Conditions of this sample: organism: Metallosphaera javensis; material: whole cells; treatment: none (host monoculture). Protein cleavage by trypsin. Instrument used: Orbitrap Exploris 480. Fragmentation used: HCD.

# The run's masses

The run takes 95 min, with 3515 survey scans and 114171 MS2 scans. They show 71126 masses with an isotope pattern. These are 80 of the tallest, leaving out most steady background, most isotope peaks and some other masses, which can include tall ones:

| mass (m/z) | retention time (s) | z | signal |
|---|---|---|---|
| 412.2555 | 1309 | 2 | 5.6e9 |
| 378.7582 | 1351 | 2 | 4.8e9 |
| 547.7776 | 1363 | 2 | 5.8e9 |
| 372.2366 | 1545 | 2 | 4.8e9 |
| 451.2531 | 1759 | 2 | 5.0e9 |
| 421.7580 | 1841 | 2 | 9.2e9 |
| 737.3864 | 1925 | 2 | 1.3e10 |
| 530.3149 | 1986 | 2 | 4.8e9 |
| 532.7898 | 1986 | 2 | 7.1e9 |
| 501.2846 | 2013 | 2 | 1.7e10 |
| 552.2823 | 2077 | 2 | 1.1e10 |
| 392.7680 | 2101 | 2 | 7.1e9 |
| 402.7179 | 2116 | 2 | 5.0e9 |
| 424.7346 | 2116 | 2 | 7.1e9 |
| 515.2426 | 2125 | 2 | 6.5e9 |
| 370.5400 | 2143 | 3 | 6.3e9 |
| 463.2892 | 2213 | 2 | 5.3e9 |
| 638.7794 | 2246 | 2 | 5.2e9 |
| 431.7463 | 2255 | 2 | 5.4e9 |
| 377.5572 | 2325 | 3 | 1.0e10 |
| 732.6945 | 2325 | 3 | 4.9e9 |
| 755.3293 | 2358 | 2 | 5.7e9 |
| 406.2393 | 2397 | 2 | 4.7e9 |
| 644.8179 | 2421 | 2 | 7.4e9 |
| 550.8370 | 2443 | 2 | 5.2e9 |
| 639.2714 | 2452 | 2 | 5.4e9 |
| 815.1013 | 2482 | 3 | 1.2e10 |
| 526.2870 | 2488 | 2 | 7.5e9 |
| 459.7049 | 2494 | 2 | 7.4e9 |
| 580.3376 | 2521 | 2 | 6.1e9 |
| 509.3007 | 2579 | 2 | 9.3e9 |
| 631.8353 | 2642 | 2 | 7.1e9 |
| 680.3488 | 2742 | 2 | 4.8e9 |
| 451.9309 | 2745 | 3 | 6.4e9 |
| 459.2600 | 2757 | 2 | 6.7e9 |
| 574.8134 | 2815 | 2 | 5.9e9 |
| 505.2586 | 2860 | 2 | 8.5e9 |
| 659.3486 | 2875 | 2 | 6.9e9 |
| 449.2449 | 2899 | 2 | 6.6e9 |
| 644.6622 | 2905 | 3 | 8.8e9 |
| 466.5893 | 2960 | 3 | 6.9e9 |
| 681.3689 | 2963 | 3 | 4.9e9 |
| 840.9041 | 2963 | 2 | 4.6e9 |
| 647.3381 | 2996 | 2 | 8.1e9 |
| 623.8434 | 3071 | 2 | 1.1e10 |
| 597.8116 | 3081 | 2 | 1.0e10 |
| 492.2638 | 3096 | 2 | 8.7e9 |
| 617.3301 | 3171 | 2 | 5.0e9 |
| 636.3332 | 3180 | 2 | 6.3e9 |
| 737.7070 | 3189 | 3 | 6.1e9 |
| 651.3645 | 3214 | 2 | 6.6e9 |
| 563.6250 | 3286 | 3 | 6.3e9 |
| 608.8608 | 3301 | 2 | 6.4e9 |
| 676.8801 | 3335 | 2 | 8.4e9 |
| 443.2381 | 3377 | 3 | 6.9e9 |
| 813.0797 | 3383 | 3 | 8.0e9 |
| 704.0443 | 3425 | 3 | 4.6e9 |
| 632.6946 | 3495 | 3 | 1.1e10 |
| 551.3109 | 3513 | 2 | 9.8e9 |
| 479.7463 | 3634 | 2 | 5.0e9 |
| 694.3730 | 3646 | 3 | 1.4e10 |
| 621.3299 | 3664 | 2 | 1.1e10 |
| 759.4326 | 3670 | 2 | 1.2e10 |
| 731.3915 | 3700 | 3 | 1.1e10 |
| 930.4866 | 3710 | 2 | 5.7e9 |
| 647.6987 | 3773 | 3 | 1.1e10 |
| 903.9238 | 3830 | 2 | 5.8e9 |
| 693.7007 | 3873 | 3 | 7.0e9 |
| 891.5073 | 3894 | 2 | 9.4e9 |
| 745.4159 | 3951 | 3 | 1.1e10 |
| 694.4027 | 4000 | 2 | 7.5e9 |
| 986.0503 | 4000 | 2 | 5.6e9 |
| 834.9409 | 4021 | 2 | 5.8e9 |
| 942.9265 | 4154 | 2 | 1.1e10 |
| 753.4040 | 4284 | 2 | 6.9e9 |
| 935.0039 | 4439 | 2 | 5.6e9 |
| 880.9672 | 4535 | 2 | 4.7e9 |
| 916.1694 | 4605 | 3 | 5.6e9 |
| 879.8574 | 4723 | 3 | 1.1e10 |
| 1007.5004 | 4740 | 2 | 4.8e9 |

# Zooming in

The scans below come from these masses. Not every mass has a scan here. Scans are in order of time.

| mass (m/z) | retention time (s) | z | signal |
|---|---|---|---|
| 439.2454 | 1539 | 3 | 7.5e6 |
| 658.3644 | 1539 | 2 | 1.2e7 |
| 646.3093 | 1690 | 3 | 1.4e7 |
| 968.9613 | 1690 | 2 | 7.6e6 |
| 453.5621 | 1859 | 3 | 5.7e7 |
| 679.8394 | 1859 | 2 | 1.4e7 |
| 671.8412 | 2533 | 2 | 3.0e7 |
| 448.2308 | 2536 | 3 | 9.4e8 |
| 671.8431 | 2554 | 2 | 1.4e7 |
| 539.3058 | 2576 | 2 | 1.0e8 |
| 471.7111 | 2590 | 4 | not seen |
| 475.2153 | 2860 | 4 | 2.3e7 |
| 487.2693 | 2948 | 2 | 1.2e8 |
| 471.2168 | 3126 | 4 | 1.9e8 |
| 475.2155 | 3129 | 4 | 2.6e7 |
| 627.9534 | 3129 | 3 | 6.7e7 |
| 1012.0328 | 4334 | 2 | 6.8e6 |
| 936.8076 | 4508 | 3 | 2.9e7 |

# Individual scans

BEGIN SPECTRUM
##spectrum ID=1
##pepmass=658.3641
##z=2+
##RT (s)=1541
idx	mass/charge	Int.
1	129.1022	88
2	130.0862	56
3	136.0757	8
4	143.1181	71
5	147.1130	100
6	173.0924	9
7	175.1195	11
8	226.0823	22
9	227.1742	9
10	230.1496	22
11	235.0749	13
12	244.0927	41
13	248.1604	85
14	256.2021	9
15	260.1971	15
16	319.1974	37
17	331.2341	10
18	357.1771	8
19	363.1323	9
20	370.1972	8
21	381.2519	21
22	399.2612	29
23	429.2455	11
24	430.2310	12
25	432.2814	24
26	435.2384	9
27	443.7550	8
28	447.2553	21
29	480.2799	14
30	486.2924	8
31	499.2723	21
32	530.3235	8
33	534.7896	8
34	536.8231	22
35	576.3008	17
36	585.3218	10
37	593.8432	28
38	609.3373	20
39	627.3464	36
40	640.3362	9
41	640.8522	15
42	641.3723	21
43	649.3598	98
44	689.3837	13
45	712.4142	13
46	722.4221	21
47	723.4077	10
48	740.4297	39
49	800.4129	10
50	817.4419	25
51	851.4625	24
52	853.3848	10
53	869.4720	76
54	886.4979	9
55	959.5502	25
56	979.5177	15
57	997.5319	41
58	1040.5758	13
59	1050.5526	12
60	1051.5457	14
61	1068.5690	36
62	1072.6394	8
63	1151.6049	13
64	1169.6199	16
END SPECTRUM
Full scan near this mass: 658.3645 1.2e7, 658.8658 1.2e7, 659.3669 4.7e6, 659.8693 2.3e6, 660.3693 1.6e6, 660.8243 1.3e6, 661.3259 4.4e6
Ranked matches:
  ENLK[Methyl]QLEQATK | probable, 90%
Fragment annotation:
147.1130	y1
248.1604	y2
319.1974	y3
447.2553	y4
576.3008	y5
689.3837	y6
817.4419	y7
959.5502	y8
480.2799	y8^2+
1072.6394	y9
536.8231	y9^2+
593.8432	y10^2+
244.0927	b2
357.1771	b3
627.3464	b5
740.4297	b6
869.4720	b7
435.2384	b7^2+
997.5319	b8
499.2723	b8^2+
1068.5690	b9
534.7896	b9^2+
1169.6199	b10
129.1022	y1-H2O
130.0862	y1-NH3
230.1496	y2-H2O
429.2455	y4-H2O
430.2310	y4-NH3
800.4129	y7-NH3
226.0823	b2-H2O
609.3373	b5-H2O
722.4221	b6-H2O
723.4077	b6-NH3
851.4625	b7-H2O
979.5177	b8-H2O
1050.5526	b9-H2O
1051.5457	b9-NH3
1151.6049	b10-H2O
1040.5758	a9
649.3598	precursor-H2O^2+
173.0924	AT internal
256.2021	LK[Methyl] internal

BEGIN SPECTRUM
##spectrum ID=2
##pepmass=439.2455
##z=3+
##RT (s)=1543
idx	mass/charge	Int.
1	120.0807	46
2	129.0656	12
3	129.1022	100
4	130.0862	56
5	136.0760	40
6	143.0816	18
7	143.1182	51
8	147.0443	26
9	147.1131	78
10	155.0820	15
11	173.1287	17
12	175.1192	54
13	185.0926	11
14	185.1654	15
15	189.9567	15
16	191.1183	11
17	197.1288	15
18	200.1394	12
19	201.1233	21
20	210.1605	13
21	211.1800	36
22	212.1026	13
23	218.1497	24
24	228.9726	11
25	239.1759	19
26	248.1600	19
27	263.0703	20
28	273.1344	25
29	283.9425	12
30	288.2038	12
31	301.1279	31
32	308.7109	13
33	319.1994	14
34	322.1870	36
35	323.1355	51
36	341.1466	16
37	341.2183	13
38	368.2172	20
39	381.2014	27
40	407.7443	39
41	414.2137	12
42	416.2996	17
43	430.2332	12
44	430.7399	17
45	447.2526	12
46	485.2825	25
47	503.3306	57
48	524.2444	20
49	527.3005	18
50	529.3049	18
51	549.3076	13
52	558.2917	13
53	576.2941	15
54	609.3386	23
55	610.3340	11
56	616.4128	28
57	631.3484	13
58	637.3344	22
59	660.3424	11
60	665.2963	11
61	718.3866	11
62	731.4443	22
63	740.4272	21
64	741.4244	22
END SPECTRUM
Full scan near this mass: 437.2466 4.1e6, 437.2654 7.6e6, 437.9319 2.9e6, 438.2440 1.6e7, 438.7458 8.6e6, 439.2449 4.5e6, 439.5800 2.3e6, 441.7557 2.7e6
Same neutral mass as scan 1, in a different charge state and at about the same time. The peaks in common include scan 1's b6, y1, y2, y3, y4 and y5.
Ranked matches:
  ENLK[Methyl]QLEQATK | favoured, 65%
  E[Methyl]NLKQLEQATK | outside chance, 15%
  other | outside chance, 20%
These differ only in where the modification sits.
Fragment annotation for the leading candidate:
147.1131	y1
248.1600	y2
319.1994	y3
447.2526	y4
576.2941	y5
740.4272	b6
129.1022	y1-H2O
130.0862	y1-NH3
430.2332	y4-NH3
558.2917	y5-H2O
609.3386	b5-H2O

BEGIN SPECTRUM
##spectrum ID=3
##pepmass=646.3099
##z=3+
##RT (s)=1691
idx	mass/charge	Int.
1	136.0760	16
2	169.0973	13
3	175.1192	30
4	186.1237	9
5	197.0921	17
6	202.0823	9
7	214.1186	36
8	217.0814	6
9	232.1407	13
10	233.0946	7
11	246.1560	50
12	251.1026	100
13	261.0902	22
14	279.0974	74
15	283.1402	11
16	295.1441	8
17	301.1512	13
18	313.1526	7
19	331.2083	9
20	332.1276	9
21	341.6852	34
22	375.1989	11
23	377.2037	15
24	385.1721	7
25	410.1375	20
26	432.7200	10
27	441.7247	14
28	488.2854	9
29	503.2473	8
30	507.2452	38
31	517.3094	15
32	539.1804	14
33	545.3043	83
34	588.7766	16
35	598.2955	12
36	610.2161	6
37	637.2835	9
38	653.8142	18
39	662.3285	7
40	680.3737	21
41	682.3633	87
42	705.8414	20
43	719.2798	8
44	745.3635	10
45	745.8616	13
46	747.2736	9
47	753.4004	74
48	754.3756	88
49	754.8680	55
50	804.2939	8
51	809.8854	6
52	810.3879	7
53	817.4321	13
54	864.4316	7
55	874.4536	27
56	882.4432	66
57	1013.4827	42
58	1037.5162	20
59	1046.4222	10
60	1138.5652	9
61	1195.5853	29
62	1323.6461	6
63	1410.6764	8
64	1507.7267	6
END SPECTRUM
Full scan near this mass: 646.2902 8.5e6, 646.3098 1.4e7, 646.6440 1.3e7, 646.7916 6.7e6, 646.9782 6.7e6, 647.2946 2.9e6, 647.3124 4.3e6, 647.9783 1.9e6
Ranked matches:
  VNSEPSQGTYGHYSVVGR | secure, 99%
Fragment annotation:
175.1192	y1
232.1407	y2
331.2083	y3
517.3094	y5
680.3737	y6
817.4321	y7
874.4536	y8
1037.5162	y9
1138.5652	y10
1195.5853	y11
598.2955	y11^2+
1323.6461	y12
662.3285	y12^2+
1410.6764	y13
705.8414	y13^2+
1507.7267	y14
754.3756	y14^2+
214.1186	b2
301.1512	b3
653.8142	y12-NH3^2+
745.3635	y14-H2O^2+
745.8616	y14-NH3^2+
809.8854	y15-H2O^2+
197.0921	b2-NH3
283.1402	b3-H2O
186.1237	a2
313.1526	PSQ internal
136.0760	imm. Y
810.3879	y15-H2O^2+ iso1

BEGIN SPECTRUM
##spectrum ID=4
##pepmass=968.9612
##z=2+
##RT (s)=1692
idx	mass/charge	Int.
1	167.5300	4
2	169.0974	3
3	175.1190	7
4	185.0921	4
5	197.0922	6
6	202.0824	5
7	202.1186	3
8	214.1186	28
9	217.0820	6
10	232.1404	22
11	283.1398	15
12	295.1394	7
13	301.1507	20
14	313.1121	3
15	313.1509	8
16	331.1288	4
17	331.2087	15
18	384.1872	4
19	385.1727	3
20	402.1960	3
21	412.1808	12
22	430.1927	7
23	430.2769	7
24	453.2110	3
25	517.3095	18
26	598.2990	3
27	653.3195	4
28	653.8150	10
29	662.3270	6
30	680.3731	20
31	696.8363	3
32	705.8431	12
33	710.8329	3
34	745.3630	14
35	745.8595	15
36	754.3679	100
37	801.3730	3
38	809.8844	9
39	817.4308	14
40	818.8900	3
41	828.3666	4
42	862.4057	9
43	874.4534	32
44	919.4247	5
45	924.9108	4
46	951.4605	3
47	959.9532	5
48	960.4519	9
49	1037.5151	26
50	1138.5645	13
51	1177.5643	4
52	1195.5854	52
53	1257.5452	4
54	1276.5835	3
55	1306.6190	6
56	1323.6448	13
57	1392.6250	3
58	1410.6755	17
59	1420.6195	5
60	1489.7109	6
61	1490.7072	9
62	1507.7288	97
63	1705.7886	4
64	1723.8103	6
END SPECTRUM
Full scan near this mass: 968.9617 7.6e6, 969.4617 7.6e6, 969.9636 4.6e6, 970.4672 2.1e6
Same neutral mass as scan 3, at another charge and at about the same time. Shared peaks include that scan's y11, y11^2+, y12, y12^2+, y13, y13^2+, y14 and y14^2+.
Ranked matches:
  VNSEPSQGTYGHYSVVGR | secure, 99%
Fragment annotation:
175.1190	y1
232.1404	y2
331.2087	y3
430.2769	y4
517.3095	y5
680.3731	y6
817.4308	y7
874.4534	y8
1037.5151	y9
1138.5645	y10
1195.5854	y11
598.2990	y11^2+
1323.6448	y12
662.3270	y12^2+
1410.6755	y13
705.8431	y13^2+
1507.7288	y14
754.3679	y14^2+
818.8900	y15^2+
1723.8103	y16
862.4057	y16^2+
919.4247	y17^2+
214.1186	b2
301.1507	b3
430.1927	b4
1257.5452	b12
1420.6195	b13
1705.7886	b16
1177.5643	y11-H2O
1306.6190	y12-NH3
653.3195	y12-H2O^2+
653.8150	y12-NH3^2+
696.8363	y13-H2O^2+
1489.7109	y14-H2O
1490.7072	y14-NH3
745.3630	y14-H2O^2+
745.8595	y14-NH3^2+
809.8844	y15-H2O^2+
197.0922	b2-NH3
283.1398	b3-H2O
412.1808	b4-H2O
402.1960	a4
1392.6250	a13
959.9532	precursor-H2O^2+
960.4519	precursor-NH3^2+
185.0921	PS internal
202.0824	NS internal
217.0820	SE internal
295.1394	PSQ-H2O internal
313.1509	PSQ internal

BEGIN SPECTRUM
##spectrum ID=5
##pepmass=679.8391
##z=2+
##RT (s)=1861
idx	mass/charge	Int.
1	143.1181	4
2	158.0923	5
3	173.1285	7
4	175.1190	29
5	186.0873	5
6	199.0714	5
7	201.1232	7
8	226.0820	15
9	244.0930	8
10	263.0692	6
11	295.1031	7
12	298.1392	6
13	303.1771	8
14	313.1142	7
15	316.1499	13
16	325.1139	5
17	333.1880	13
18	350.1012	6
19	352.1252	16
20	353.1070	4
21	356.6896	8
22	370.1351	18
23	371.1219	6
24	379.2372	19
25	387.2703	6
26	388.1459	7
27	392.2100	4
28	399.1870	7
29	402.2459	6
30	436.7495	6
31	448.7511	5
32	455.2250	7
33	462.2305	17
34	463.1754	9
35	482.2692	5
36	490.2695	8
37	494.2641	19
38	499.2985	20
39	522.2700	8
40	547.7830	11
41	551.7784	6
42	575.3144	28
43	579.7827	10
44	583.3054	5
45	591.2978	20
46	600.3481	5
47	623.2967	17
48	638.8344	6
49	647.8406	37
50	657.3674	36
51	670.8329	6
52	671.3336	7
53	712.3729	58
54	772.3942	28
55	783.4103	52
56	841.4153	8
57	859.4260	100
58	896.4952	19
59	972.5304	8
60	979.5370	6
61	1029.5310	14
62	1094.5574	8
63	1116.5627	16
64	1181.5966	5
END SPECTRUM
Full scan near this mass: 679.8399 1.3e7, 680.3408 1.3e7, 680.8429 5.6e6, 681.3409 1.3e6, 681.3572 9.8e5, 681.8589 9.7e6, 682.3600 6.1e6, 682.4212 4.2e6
Ranked matches:
  LSDM[Oxidation]LAHLESAR | secure, 99%
Fragment annotation:
175.1190	y1
333.1880	y3
462.2305	y4
575.3144	y5
712.3729	y6
356.6896	y6^2+
783.4103	y7
392.2100	y7^2+
896.4952	y8
448.7511	y8^2+
522.2700	y9^2+
579.7827	y10^2+
623.2967	y11^2+
201.1232	b2
316.1499	b3
158.0923	y1-NH3
979.5370	y9-CH4SO
490.2695	y9-CH4SO^2+
1094.5574	y10-CH4SO
547.7830	y10-CH4SO^2+
1181.5966	y11-CH4SO
591.2978	y11-CH4SO^2+
298.1392	b3-H2O
399.1870	b4-CH4SO
583.3054	b6-CH4SO
173.1285	a2
647.8406	precursor-CH4SO^2+
670.8329	precursor-H2O^2+
350.1012	SDM[Oxidation] internal
671.3336	precursor-H2O^2+ iso1

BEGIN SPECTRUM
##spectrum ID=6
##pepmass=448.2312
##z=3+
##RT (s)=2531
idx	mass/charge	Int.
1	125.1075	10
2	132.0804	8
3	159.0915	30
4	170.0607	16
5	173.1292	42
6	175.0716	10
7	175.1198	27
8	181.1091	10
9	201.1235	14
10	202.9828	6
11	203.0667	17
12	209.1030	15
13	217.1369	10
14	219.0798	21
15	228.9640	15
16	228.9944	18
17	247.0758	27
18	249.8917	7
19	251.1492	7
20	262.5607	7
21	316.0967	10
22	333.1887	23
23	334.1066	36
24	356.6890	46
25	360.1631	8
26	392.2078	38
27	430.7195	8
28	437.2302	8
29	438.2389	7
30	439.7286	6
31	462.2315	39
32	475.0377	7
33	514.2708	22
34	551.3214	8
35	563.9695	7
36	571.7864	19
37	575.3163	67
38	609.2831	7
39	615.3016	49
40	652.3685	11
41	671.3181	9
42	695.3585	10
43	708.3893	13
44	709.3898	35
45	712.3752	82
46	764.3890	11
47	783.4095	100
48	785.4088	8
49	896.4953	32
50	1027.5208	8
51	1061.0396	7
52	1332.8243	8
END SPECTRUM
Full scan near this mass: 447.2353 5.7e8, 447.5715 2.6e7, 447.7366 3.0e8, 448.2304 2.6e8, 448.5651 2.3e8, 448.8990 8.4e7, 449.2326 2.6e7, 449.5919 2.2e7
Compared with scan 5, this peptide measures about 15.99 Da lighter. Shared peaks include scan 5's y3, y4, y5, y6, y6^2+, y7, y7^2+ and y8. Moved by the same mass, divided by the ion's charge: that scan's y9^2+ to 514.2708, y10^2+ to 571.7864, y11^2+ to 615.3016.
Ranked matches:
  LSDMLAHLESAR | secure, 99%
Fragment annotation:
175.1198	y1
333.1887	y3
462.2315	y4
575.3163	y5
712.3752	y6
356.6890	y6^2+
783.4095	y7
392.2078	y7^2+
896.4953	y8
514.2708	y9^2+
571.7864	y10^2+
615.3016	y11^2+
201.1235	b2
173.1292	a2
175.0716	SD-CO internal
181.1091	AH-CO internal
203.0667	SD internal
209.1030	AH internal
219.0798	DM-CO internal
247.0758	DM internal
251.1492	HL internal
316.0967	SDM-H2O internal
334.1066	SDM internal

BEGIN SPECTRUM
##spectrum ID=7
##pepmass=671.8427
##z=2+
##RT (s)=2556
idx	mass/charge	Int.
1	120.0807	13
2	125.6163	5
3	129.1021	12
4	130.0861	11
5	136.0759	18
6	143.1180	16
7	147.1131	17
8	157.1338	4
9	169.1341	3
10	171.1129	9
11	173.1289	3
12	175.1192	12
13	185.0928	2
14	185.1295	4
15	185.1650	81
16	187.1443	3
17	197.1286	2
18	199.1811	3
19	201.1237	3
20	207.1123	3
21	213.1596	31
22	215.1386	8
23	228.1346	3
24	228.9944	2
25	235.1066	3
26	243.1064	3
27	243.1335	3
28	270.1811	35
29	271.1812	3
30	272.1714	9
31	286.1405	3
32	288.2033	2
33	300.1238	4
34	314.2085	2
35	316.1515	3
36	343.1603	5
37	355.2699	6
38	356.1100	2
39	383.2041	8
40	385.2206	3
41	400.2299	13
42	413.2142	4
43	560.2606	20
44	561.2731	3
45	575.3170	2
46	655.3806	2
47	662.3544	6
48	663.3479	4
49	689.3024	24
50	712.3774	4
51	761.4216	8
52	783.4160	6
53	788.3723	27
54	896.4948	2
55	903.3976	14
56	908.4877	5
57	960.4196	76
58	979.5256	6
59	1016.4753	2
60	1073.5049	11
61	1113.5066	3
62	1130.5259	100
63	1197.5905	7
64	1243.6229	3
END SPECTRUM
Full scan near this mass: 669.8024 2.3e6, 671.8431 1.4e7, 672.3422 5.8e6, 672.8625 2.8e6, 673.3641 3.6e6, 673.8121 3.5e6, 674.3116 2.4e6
Same neutral mass as scan 6, at another charge and at about the same time. The peaks in common include that scan's b2, y1, y5, y6, y7 and y8.
Ranked matches:
  LSDMLAHLESAR | probable, 90%
Fragment annotation:
175.1192	y1
575.3170	y5
712.3774	y6
783.4160	y7
896.4948	y8
201.1237	b2
316.1515	b3
383.2041	y7-H2O^2+
173.1289	a2

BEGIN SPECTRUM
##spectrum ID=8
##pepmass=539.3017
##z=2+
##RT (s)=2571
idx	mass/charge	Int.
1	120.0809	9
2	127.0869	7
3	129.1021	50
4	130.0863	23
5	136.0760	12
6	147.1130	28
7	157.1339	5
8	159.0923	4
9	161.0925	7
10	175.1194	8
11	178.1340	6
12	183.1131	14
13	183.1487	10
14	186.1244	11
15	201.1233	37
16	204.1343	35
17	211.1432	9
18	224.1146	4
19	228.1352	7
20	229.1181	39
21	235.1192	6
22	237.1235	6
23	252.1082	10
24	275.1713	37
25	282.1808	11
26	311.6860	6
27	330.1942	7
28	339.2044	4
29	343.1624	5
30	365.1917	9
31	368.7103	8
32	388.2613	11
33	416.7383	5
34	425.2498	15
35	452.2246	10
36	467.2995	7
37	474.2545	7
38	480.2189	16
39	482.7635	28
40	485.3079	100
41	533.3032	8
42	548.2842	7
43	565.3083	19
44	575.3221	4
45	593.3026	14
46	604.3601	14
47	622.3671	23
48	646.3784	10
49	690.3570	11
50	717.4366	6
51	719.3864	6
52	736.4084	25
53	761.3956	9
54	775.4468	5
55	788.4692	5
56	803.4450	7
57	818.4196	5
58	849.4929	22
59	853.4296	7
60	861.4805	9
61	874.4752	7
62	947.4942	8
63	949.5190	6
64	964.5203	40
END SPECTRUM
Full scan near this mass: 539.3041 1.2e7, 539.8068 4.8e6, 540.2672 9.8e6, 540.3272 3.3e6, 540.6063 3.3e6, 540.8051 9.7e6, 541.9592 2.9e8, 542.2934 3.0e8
Ranked matches:
  TSTAALAMLAK | favoured, 70%
  other | outside chance, 30%
Fragment annotation:
147.1130	y1
533.3032	y5
717.4366	y7
788.4692	y8
129.1021	y1-H2O
130.0863	y1-NH3
201.1233	y2-NH3
343.1624	b4-H2O
161.0925	a2

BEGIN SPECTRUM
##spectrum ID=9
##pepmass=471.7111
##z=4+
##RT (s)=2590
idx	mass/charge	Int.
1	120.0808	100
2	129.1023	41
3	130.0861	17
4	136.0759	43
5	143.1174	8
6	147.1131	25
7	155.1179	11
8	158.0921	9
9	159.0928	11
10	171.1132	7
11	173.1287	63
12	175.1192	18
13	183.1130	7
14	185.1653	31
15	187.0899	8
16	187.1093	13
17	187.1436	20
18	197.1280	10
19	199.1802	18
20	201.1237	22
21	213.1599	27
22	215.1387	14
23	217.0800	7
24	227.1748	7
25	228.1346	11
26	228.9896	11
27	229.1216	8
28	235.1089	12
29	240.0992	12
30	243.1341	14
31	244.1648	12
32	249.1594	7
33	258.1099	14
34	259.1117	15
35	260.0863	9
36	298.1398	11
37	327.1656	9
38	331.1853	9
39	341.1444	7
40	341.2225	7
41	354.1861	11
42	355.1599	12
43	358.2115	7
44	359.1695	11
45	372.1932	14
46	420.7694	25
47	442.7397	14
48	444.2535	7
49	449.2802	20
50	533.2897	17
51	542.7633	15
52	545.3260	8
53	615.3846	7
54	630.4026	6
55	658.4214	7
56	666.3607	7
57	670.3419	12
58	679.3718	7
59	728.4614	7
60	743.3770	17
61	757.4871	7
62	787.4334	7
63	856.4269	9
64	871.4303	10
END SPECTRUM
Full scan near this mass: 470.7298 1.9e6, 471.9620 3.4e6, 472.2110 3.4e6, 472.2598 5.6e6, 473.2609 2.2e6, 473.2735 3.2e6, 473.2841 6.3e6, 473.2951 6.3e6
Ranked matches:
  MMDM[Oxidation]KFPMWHQMVR | uncertain, 40%
  MM[Oxidation]DMKFPMWHQMVR | outside chance, 30%
  M[Oxidation]MDMKFPMWHQMVR | outside chance, 15%
  other | outside chance, 15%
These differ only in where the modification sits.
Fragment annotation for the leading candidate:
175.1192	y1
533.2897	y4
670.3419	y5
856.4269	y6
542.7633	y8^2+
158.0921	y1-NH3
327.1656	y5-NH3^2+
120.0808	imm. F
159.0928	imm. W

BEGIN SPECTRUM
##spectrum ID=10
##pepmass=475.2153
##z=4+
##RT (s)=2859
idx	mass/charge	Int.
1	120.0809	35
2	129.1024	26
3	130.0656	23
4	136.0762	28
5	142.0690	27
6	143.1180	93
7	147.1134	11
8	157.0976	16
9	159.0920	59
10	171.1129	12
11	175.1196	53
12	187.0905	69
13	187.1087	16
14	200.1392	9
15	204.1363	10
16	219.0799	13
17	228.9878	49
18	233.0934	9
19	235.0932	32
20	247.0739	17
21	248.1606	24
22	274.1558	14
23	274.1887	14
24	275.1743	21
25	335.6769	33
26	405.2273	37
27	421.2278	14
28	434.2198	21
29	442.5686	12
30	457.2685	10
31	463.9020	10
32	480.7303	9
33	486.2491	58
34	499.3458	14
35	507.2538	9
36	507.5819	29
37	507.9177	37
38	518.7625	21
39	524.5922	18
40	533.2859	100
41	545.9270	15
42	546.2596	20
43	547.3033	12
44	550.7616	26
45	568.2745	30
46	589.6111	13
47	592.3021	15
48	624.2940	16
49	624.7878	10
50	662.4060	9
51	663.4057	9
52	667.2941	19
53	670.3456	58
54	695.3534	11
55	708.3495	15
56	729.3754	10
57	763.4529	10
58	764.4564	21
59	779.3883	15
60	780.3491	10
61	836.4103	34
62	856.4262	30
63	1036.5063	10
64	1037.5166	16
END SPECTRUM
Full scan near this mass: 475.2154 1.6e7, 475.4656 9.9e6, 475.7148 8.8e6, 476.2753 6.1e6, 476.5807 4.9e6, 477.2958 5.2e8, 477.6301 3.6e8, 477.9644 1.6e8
Ranked matches:
  MMDMK[Methyl]FPM[Oxidation]WHQMVR | favoured, 75%
  MMD[Methyl]MKFPM[Oxidation]WHQMVR | outside chance, 5%
  other | outside chance, 20%
These differ only in where the modification sits.
Fragment annotation for the leading candidate:
175.1196	y1
274.1887	y2
405.2273	y3
533.2859	y4
670.3456	y5
335.6769	y5^2+
856.4262	y6
550.7616	y8^2+
624.2940	y9^2+
695.3534	y10^2+
463.9020	y10^3+
507.5819	y11^3+
545.9270	y12^3+
589.6111	y13^3+
518.7625	y8-CH4SO^2+
235.0932	a2
421.2278	MK[Methyl]F internal
120.0809	imm. F
159.0920	imm. W
507.9177	y11^3+ iso1
546.2596	y12^3+ iso1

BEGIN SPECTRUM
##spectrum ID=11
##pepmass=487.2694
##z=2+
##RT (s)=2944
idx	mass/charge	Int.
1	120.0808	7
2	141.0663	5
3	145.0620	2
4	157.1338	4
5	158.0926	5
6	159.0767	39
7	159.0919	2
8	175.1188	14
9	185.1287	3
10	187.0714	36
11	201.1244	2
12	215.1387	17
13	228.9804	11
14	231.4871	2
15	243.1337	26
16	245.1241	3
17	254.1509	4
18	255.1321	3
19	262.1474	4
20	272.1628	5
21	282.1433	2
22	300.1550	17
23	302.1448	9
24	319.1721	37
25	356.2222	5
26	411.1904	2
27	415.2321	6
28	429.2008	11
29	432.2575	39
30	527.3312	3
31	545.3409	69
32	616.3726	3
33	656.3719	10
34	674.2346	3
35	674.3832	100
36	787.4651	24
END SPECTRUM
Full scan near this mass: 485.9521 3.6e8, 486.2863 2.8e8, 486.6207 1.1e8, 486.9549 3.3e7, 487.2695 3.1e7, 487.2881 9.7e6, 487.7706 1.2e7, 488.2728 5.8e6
Ranked matches:
  DAIELLGSR | secure, 99%
Fragment annotation:
175.1188	y1
262.1474	y2
319.1721	y3
432.2575	y4
545.3409	y5
674.3832	y6
787.4651	y7
187.0714	b2
300.1550	b3
429.2008	b4
158.0926	y1-NH3
245.1241	y2-NH3
302.1448	y3-NH3
415.2321	y4-NH3
527.3312	y5-H2O
656.3719	y6-H2O
282.1433	b3-H2O
411.1904	b4-H2O
159.0767	a2
272.1628	a3
145.0620	GS internal
157.1338	AI-CO internal
185.1287	AI internal
215.1387	IE-CO internal
243.1337	IE internal

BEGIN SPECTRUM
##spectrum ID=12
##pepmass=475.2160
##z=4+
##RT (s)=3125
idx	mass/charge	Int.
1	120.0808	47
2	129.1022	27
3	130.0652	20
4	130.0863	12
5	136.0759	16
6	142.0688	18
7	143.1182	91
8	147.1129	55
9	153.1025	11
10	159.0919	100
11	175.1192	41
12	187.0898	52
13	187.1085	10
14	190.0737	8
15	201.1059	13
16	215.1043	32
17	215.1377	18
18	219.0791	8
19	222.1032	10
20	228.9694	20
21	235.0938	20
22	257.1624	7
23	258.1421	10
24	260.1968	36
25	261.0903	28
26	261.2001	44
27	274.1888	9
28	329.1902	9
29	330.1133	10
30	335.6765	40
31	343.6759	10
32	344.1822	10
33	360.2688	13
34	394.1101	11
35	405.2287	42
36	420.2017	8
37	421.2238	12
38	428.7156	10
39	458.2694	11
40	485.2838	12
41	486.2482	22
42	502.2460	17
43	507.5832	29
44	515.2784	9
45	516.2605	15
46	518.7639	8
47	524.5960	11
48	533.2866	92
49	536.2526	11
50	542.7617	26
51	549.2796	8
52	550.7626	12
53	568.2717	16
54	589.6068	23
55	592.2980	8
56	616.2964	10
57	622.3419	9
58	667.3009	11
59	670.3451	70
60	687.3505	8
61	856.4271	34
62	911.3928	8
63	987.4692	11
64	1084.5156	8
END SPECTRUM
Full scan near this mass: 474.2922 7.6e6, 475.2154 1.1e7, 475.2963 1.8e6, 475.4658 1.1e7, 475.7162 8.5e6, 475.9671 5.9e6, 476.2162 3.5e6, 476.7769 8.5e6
Ranked matches:
  M[Oxidation]MDMK[Methyl]FPMWHQMVR | uncertain, 50%
  MM[Oxidation]DMK[Methyl]FPMWHQMVR | outside chance, 30%
  MMDM[Oxidation]K[Methyl]FPMWHQMVR | outside chance, 10%
These differ only in where the modification sits.
Fragment annotation for the leading candidate:
175.1192	y1
274.1888	y2
405.2287	y3
533.2866	y4
670.3451	y5
335.6765	y5^2+
856.4271	y6
428.7156	y6^2+
987.4692	y7
1084.5156	y8
542.7617	y8^2+
616.2964	y9^2+
687.3505	y10^2+
502.2460	y11^3+
394.1101	b3
911.3928	b7
257.1624	y2-NH3
515.2784	y4-H2O
516.2605	y4-NH3
420.2017	y6-NH3^2+
330.1133	b3-CH4SO
421.2238	MK[Methyl]F internal
536.2526	DMK[Methyl]F internal
120.0808	imm. F
159.0919	imm. W

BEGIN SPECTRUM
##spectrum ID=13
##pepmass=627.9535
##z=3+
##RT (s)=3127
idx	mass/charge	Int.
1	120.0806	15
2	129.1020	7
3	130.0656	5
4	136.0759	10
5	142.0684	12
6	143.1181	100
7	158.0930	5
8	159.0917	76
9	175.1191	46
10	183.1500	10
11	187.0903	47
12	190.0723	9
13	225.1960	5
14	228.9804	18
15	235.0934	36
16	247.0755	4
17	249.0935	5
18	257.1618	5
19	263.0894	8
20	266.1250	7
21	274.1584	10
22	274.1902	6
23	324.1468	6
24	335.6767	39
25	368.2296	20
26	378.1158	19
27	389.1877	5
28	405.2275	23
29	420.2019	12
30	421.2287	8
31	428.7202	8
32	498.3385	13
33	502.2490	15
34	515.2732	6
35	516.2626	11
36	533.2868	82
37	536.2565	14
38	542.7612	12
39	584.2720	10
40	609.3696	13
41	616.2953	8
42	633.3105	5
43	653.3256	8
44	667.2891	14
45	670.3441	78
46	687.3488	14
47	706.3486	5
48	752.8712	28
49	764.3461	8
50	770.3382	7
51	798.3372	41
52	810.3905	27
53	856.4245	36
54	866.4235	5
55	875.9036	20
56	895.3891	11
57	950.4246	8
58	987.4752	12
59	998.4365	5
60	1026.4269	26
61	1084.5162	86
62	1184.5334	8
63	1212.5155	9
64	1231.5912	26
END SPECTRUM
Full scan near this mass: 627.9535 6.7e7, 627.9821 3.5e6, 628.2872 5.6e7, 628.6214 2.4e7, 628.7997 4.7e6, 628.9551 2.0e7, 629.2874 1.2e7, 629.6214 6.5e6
Ranked matches:
  MMDMK[Methyl]FPMWHQMVR | probable, 90%
Fragment annotation:
175.1191	y1
274.1902	y2
405.2275	y3
533.2868	y4
670.3441	y5
335.6767	y5^2+
856.4245	y6
428.7202	y6^2+
987.4752	y7
1084.5162	y8
542.7612	y8^2+
1231.5912	y9
616.2953	y9^2+
687.3488	y10^2+
752.8712	y11^2+
502.2490	y11^3+
810.3905	y12^2+
875.9036	y13^2+
584.2720	y13^3+
263.0894	b2
378.1158	b3
798.3372	b6
895.3891	b7
1026.4269	b8
1212.5155	b9
158.0930	y1-NH3
257.1618	y2-NH3
515.2732	y4-H2O
516.2626	y4-NH3
653.3256	y5-NH3
420.2019	y6-NH3^2+
235.0934	a2
770.3382	a6
998.4365	a8
247.0755	MD internal
266.1250	HQ internal
274.1584	MK[Methyl] internal
324.1468	WH internal
389.1877	DMK[Methyl] internal
421.2287	MK[Methyl]F internal
536.2565	DMK[Methyl]F internal
120.0806	imm. F
159.0917	imm. W

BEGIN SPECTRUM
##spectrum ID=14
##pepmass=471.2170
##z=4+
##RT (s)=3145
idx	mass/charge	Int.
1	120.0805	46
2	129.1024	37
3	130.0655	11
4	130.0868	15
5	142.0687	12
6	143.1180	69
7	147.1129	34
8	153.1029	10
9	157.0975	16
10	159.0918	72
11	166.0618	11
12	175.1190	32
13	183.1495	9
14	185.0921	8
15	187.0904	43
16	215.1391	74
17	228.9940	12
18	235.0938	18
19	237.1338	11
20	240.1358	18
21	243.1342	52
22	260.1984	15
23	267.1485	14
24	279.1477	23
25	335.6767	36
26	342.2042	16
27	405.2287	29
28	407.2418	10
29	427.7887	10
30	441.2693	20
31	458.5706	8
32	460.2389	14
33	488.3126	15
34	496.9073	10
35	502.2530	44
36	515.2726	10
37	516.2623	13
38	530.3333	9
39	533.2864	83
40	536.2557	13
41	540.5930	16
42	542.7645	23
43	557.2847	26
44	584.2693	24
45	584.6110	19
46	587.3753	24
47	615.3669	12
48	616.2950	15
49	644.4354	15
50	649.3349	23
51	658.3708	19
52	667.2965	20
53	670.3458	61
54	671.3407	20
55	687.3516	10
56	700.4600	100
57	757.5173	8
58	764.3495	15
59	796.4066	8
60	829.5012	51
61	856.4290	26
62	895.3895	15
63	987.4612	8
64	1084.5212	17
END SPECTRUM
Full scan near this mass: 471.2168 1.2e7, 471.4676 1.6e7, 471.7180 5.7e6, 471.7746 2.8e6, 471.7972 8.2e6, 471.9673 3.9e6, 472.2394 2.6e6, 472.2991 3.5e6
Same neutral mass as scan 13, in a different charge state and at about the same time. Recurring here: that scan's y6, y7, y8, y8^2+, y9^2+, y10^2+, y11^3+ and y13^3+.
Ranked matches:
  MMDMK[Methyl]FPMWHQMVR | favoured, 80%
  MMD[Methyl]MKFPMWHQMVR | outside chance, 10%
These differ only in where the modification sits.
Fragment annotation for the leading candidate:
175.1190	y1
405.2287	y3
533.2864	y4
267.1485	y4^2+
670.3458	y5
335.6767	y5^2+
856.4290	y6
987.4612	y7
1084.5212	y8
542.7645	y8^2+
616.2950	y9^2+
687.3516	y10^2+
458.5706	y10^3+
502.2530	y11^3+
540.5930	y12^3+
584.2693	y13^3+
895.3895	b7
515.2726	y4-H2O
516.2623	y4-NH3
235.0938	a2
536.2557	DMK[Methyl]F internal
120.0805	imm. F
159.0918	imm. W

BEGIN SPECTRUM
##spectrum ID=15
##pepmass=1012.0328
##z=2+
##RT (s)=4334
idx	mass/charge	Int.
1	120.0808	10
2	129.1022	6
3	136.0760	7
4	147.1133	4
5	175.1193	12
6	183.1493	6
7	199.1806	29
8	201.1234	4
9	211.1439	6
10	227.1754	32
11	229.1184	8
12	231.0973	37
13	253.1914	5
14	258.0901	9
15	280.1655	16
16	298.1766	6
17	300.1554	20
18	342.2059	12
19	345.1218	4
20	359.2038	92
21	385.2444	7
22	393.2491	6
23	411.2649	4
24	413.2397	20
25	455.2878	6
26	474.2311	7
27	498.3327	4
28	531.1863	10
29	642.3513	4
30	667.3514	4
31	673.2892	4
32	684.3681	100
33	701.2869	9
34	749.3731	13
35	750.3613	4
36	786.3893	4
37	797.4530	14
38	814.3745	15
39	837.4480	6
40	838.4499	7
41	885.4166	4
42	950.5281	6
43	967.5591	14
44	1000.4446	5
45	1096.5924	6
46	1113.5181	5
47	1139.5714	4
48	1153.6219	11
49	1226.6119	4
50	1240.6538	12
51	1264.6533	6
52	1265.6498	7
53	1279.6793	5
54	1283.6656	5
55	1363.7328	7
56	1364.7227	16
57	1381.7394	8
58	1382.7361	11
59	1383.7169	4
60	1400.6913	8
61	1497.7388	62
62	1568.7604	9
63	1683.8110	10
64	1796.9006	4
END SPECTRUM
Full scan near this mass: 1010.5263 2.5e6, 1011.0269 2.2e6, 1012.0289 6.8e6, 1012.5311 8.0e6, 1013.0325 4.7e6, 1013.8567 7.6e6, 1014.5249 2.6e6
Ranked matches:
  ILLDAPC[Carbamidomethyl]SGEGLIPLDPSR | secure, 99%
Fragment annotation:
175.1193	y1
359.2038	y3
474.2311	y4
684.3681	y6
797.4530	y7
967.5591	y9
1096.5924	y10
1153.6219	y11
1240.6538	y12
1400.6913	y13
1497.7388	y14
749.3731	y14^2+
1683.8110	y16
1796.9006	y17
227.1754	b2
455.2878	b4
1113.5181	b11
1226.6119	b12
950.5281	y9-NH3
199.1806	a2
183.1493	IP-CO internal
201.1234	LD-CO internal
211.1439	IP internal
229.1184	LD internal
258.0901	PC[Carbamidomethyl] internal
300.1554	LDA internal
345.1218	PC[Carbamidomethyl]S internal
413.2397	LLDA internal
531.1863	PC[Carbamidomethyl]SGE internal

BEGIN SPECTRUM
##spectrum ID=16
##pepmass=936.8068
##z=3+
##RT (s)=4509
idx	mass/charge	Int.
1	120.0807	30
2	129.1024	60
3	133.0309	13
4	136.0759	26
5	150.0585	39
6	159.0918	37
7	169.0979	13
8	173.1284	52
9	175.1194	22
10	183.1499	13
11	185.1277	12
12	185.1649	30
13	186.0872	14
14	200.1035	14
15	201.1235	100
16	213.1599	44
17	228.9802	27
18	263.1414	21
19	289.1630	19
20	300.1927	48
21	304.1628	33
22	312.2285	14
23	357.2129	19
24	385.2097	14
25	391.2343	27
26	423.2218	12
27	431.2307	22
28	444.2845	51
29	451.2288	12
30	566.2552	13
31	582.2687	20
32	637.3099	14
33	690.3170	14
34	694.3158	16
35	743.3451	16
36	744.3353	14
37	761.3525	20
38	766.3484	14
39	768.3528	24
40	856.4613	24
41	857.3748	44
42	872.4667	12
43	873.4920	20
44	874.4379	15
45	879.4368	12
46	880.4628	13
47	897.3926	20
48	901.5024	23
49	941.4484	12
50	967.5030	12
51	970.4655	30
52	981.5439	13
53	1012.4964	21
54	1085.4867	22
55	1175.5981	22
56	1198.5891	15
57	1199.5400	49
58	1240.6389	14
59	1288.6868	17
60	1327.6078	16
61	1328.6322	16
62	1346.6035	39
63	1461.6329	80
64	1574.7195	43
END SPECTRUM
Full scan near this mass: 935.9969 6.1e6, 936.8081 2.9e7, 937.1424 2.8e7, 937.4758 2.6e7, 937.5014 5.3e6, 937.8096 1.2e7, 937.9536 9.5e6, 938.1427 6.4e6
Ranked matches:
  IKDISLADQGQAQLEWAELHMPALM | probable, 90%
Fragment annotation:
150.0585	y1
263.1414	y2
431.2307	y4
941.4484	y8
1012.4964	y9
1198.5891	y10
1327.6078	y11
357.2129	b3
856.4613	b8
1240.6389	b12
967.5030	b9-NH3
159.0918	imm. W

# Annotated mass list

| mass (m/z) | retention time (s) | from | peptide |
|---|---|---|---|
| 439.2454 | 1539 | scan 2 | ENLK[Methyl]QLEQATK (site uncertain) |
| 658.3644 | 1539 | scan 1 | ENLK[Methyl]QLEQATK |
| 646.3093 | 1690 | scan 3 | VNSEPSQGTYGHYSVVGR |
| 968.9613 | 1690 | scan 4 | VNSEPSQGTYGHYSVVGR |
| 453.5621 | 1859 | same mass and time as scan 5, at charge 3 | LSDM[Oxidation]LAHLESAR |
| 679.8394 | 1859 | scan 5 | LSDM[Oxidation]LAHLESAR |
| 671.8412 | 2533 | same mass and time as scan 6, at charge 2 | LSDMLAHLESAR |
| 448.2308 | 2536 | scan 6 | LSDMLAHLESAR |
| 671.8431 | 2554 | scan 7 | LSDMLAHLESAR |
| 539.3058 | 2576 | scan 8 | TSTAALAMLAK (uncertain) |
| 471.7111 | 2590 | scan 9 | MMDM[Oxidation]KFPMWHQMVR (site uncertain) |
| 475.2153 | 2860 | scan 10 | MMDMK[Methyl]FPM[Oxidation]WHQMVR (site uncertain) |
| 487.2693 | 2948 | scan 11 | DAIELLGSR |
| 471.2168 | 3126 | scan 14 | MMDMK[Methyl]FPMWHQMVR (site uncertain) |
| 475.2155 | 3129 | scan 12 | M[Oxidation]MDMK[Methyl]FPMWHQMVR (site uncertain) |
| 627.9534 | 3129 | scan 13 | MMDMK[Methyl]FPMWHQMVR |
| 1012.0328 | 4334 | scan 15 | ILLDAPC[Carbamidomethyl]SGEGLIPLDPSR |
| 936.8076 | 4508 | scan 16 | IKDISLADQGQAQLEWAELHMPALM |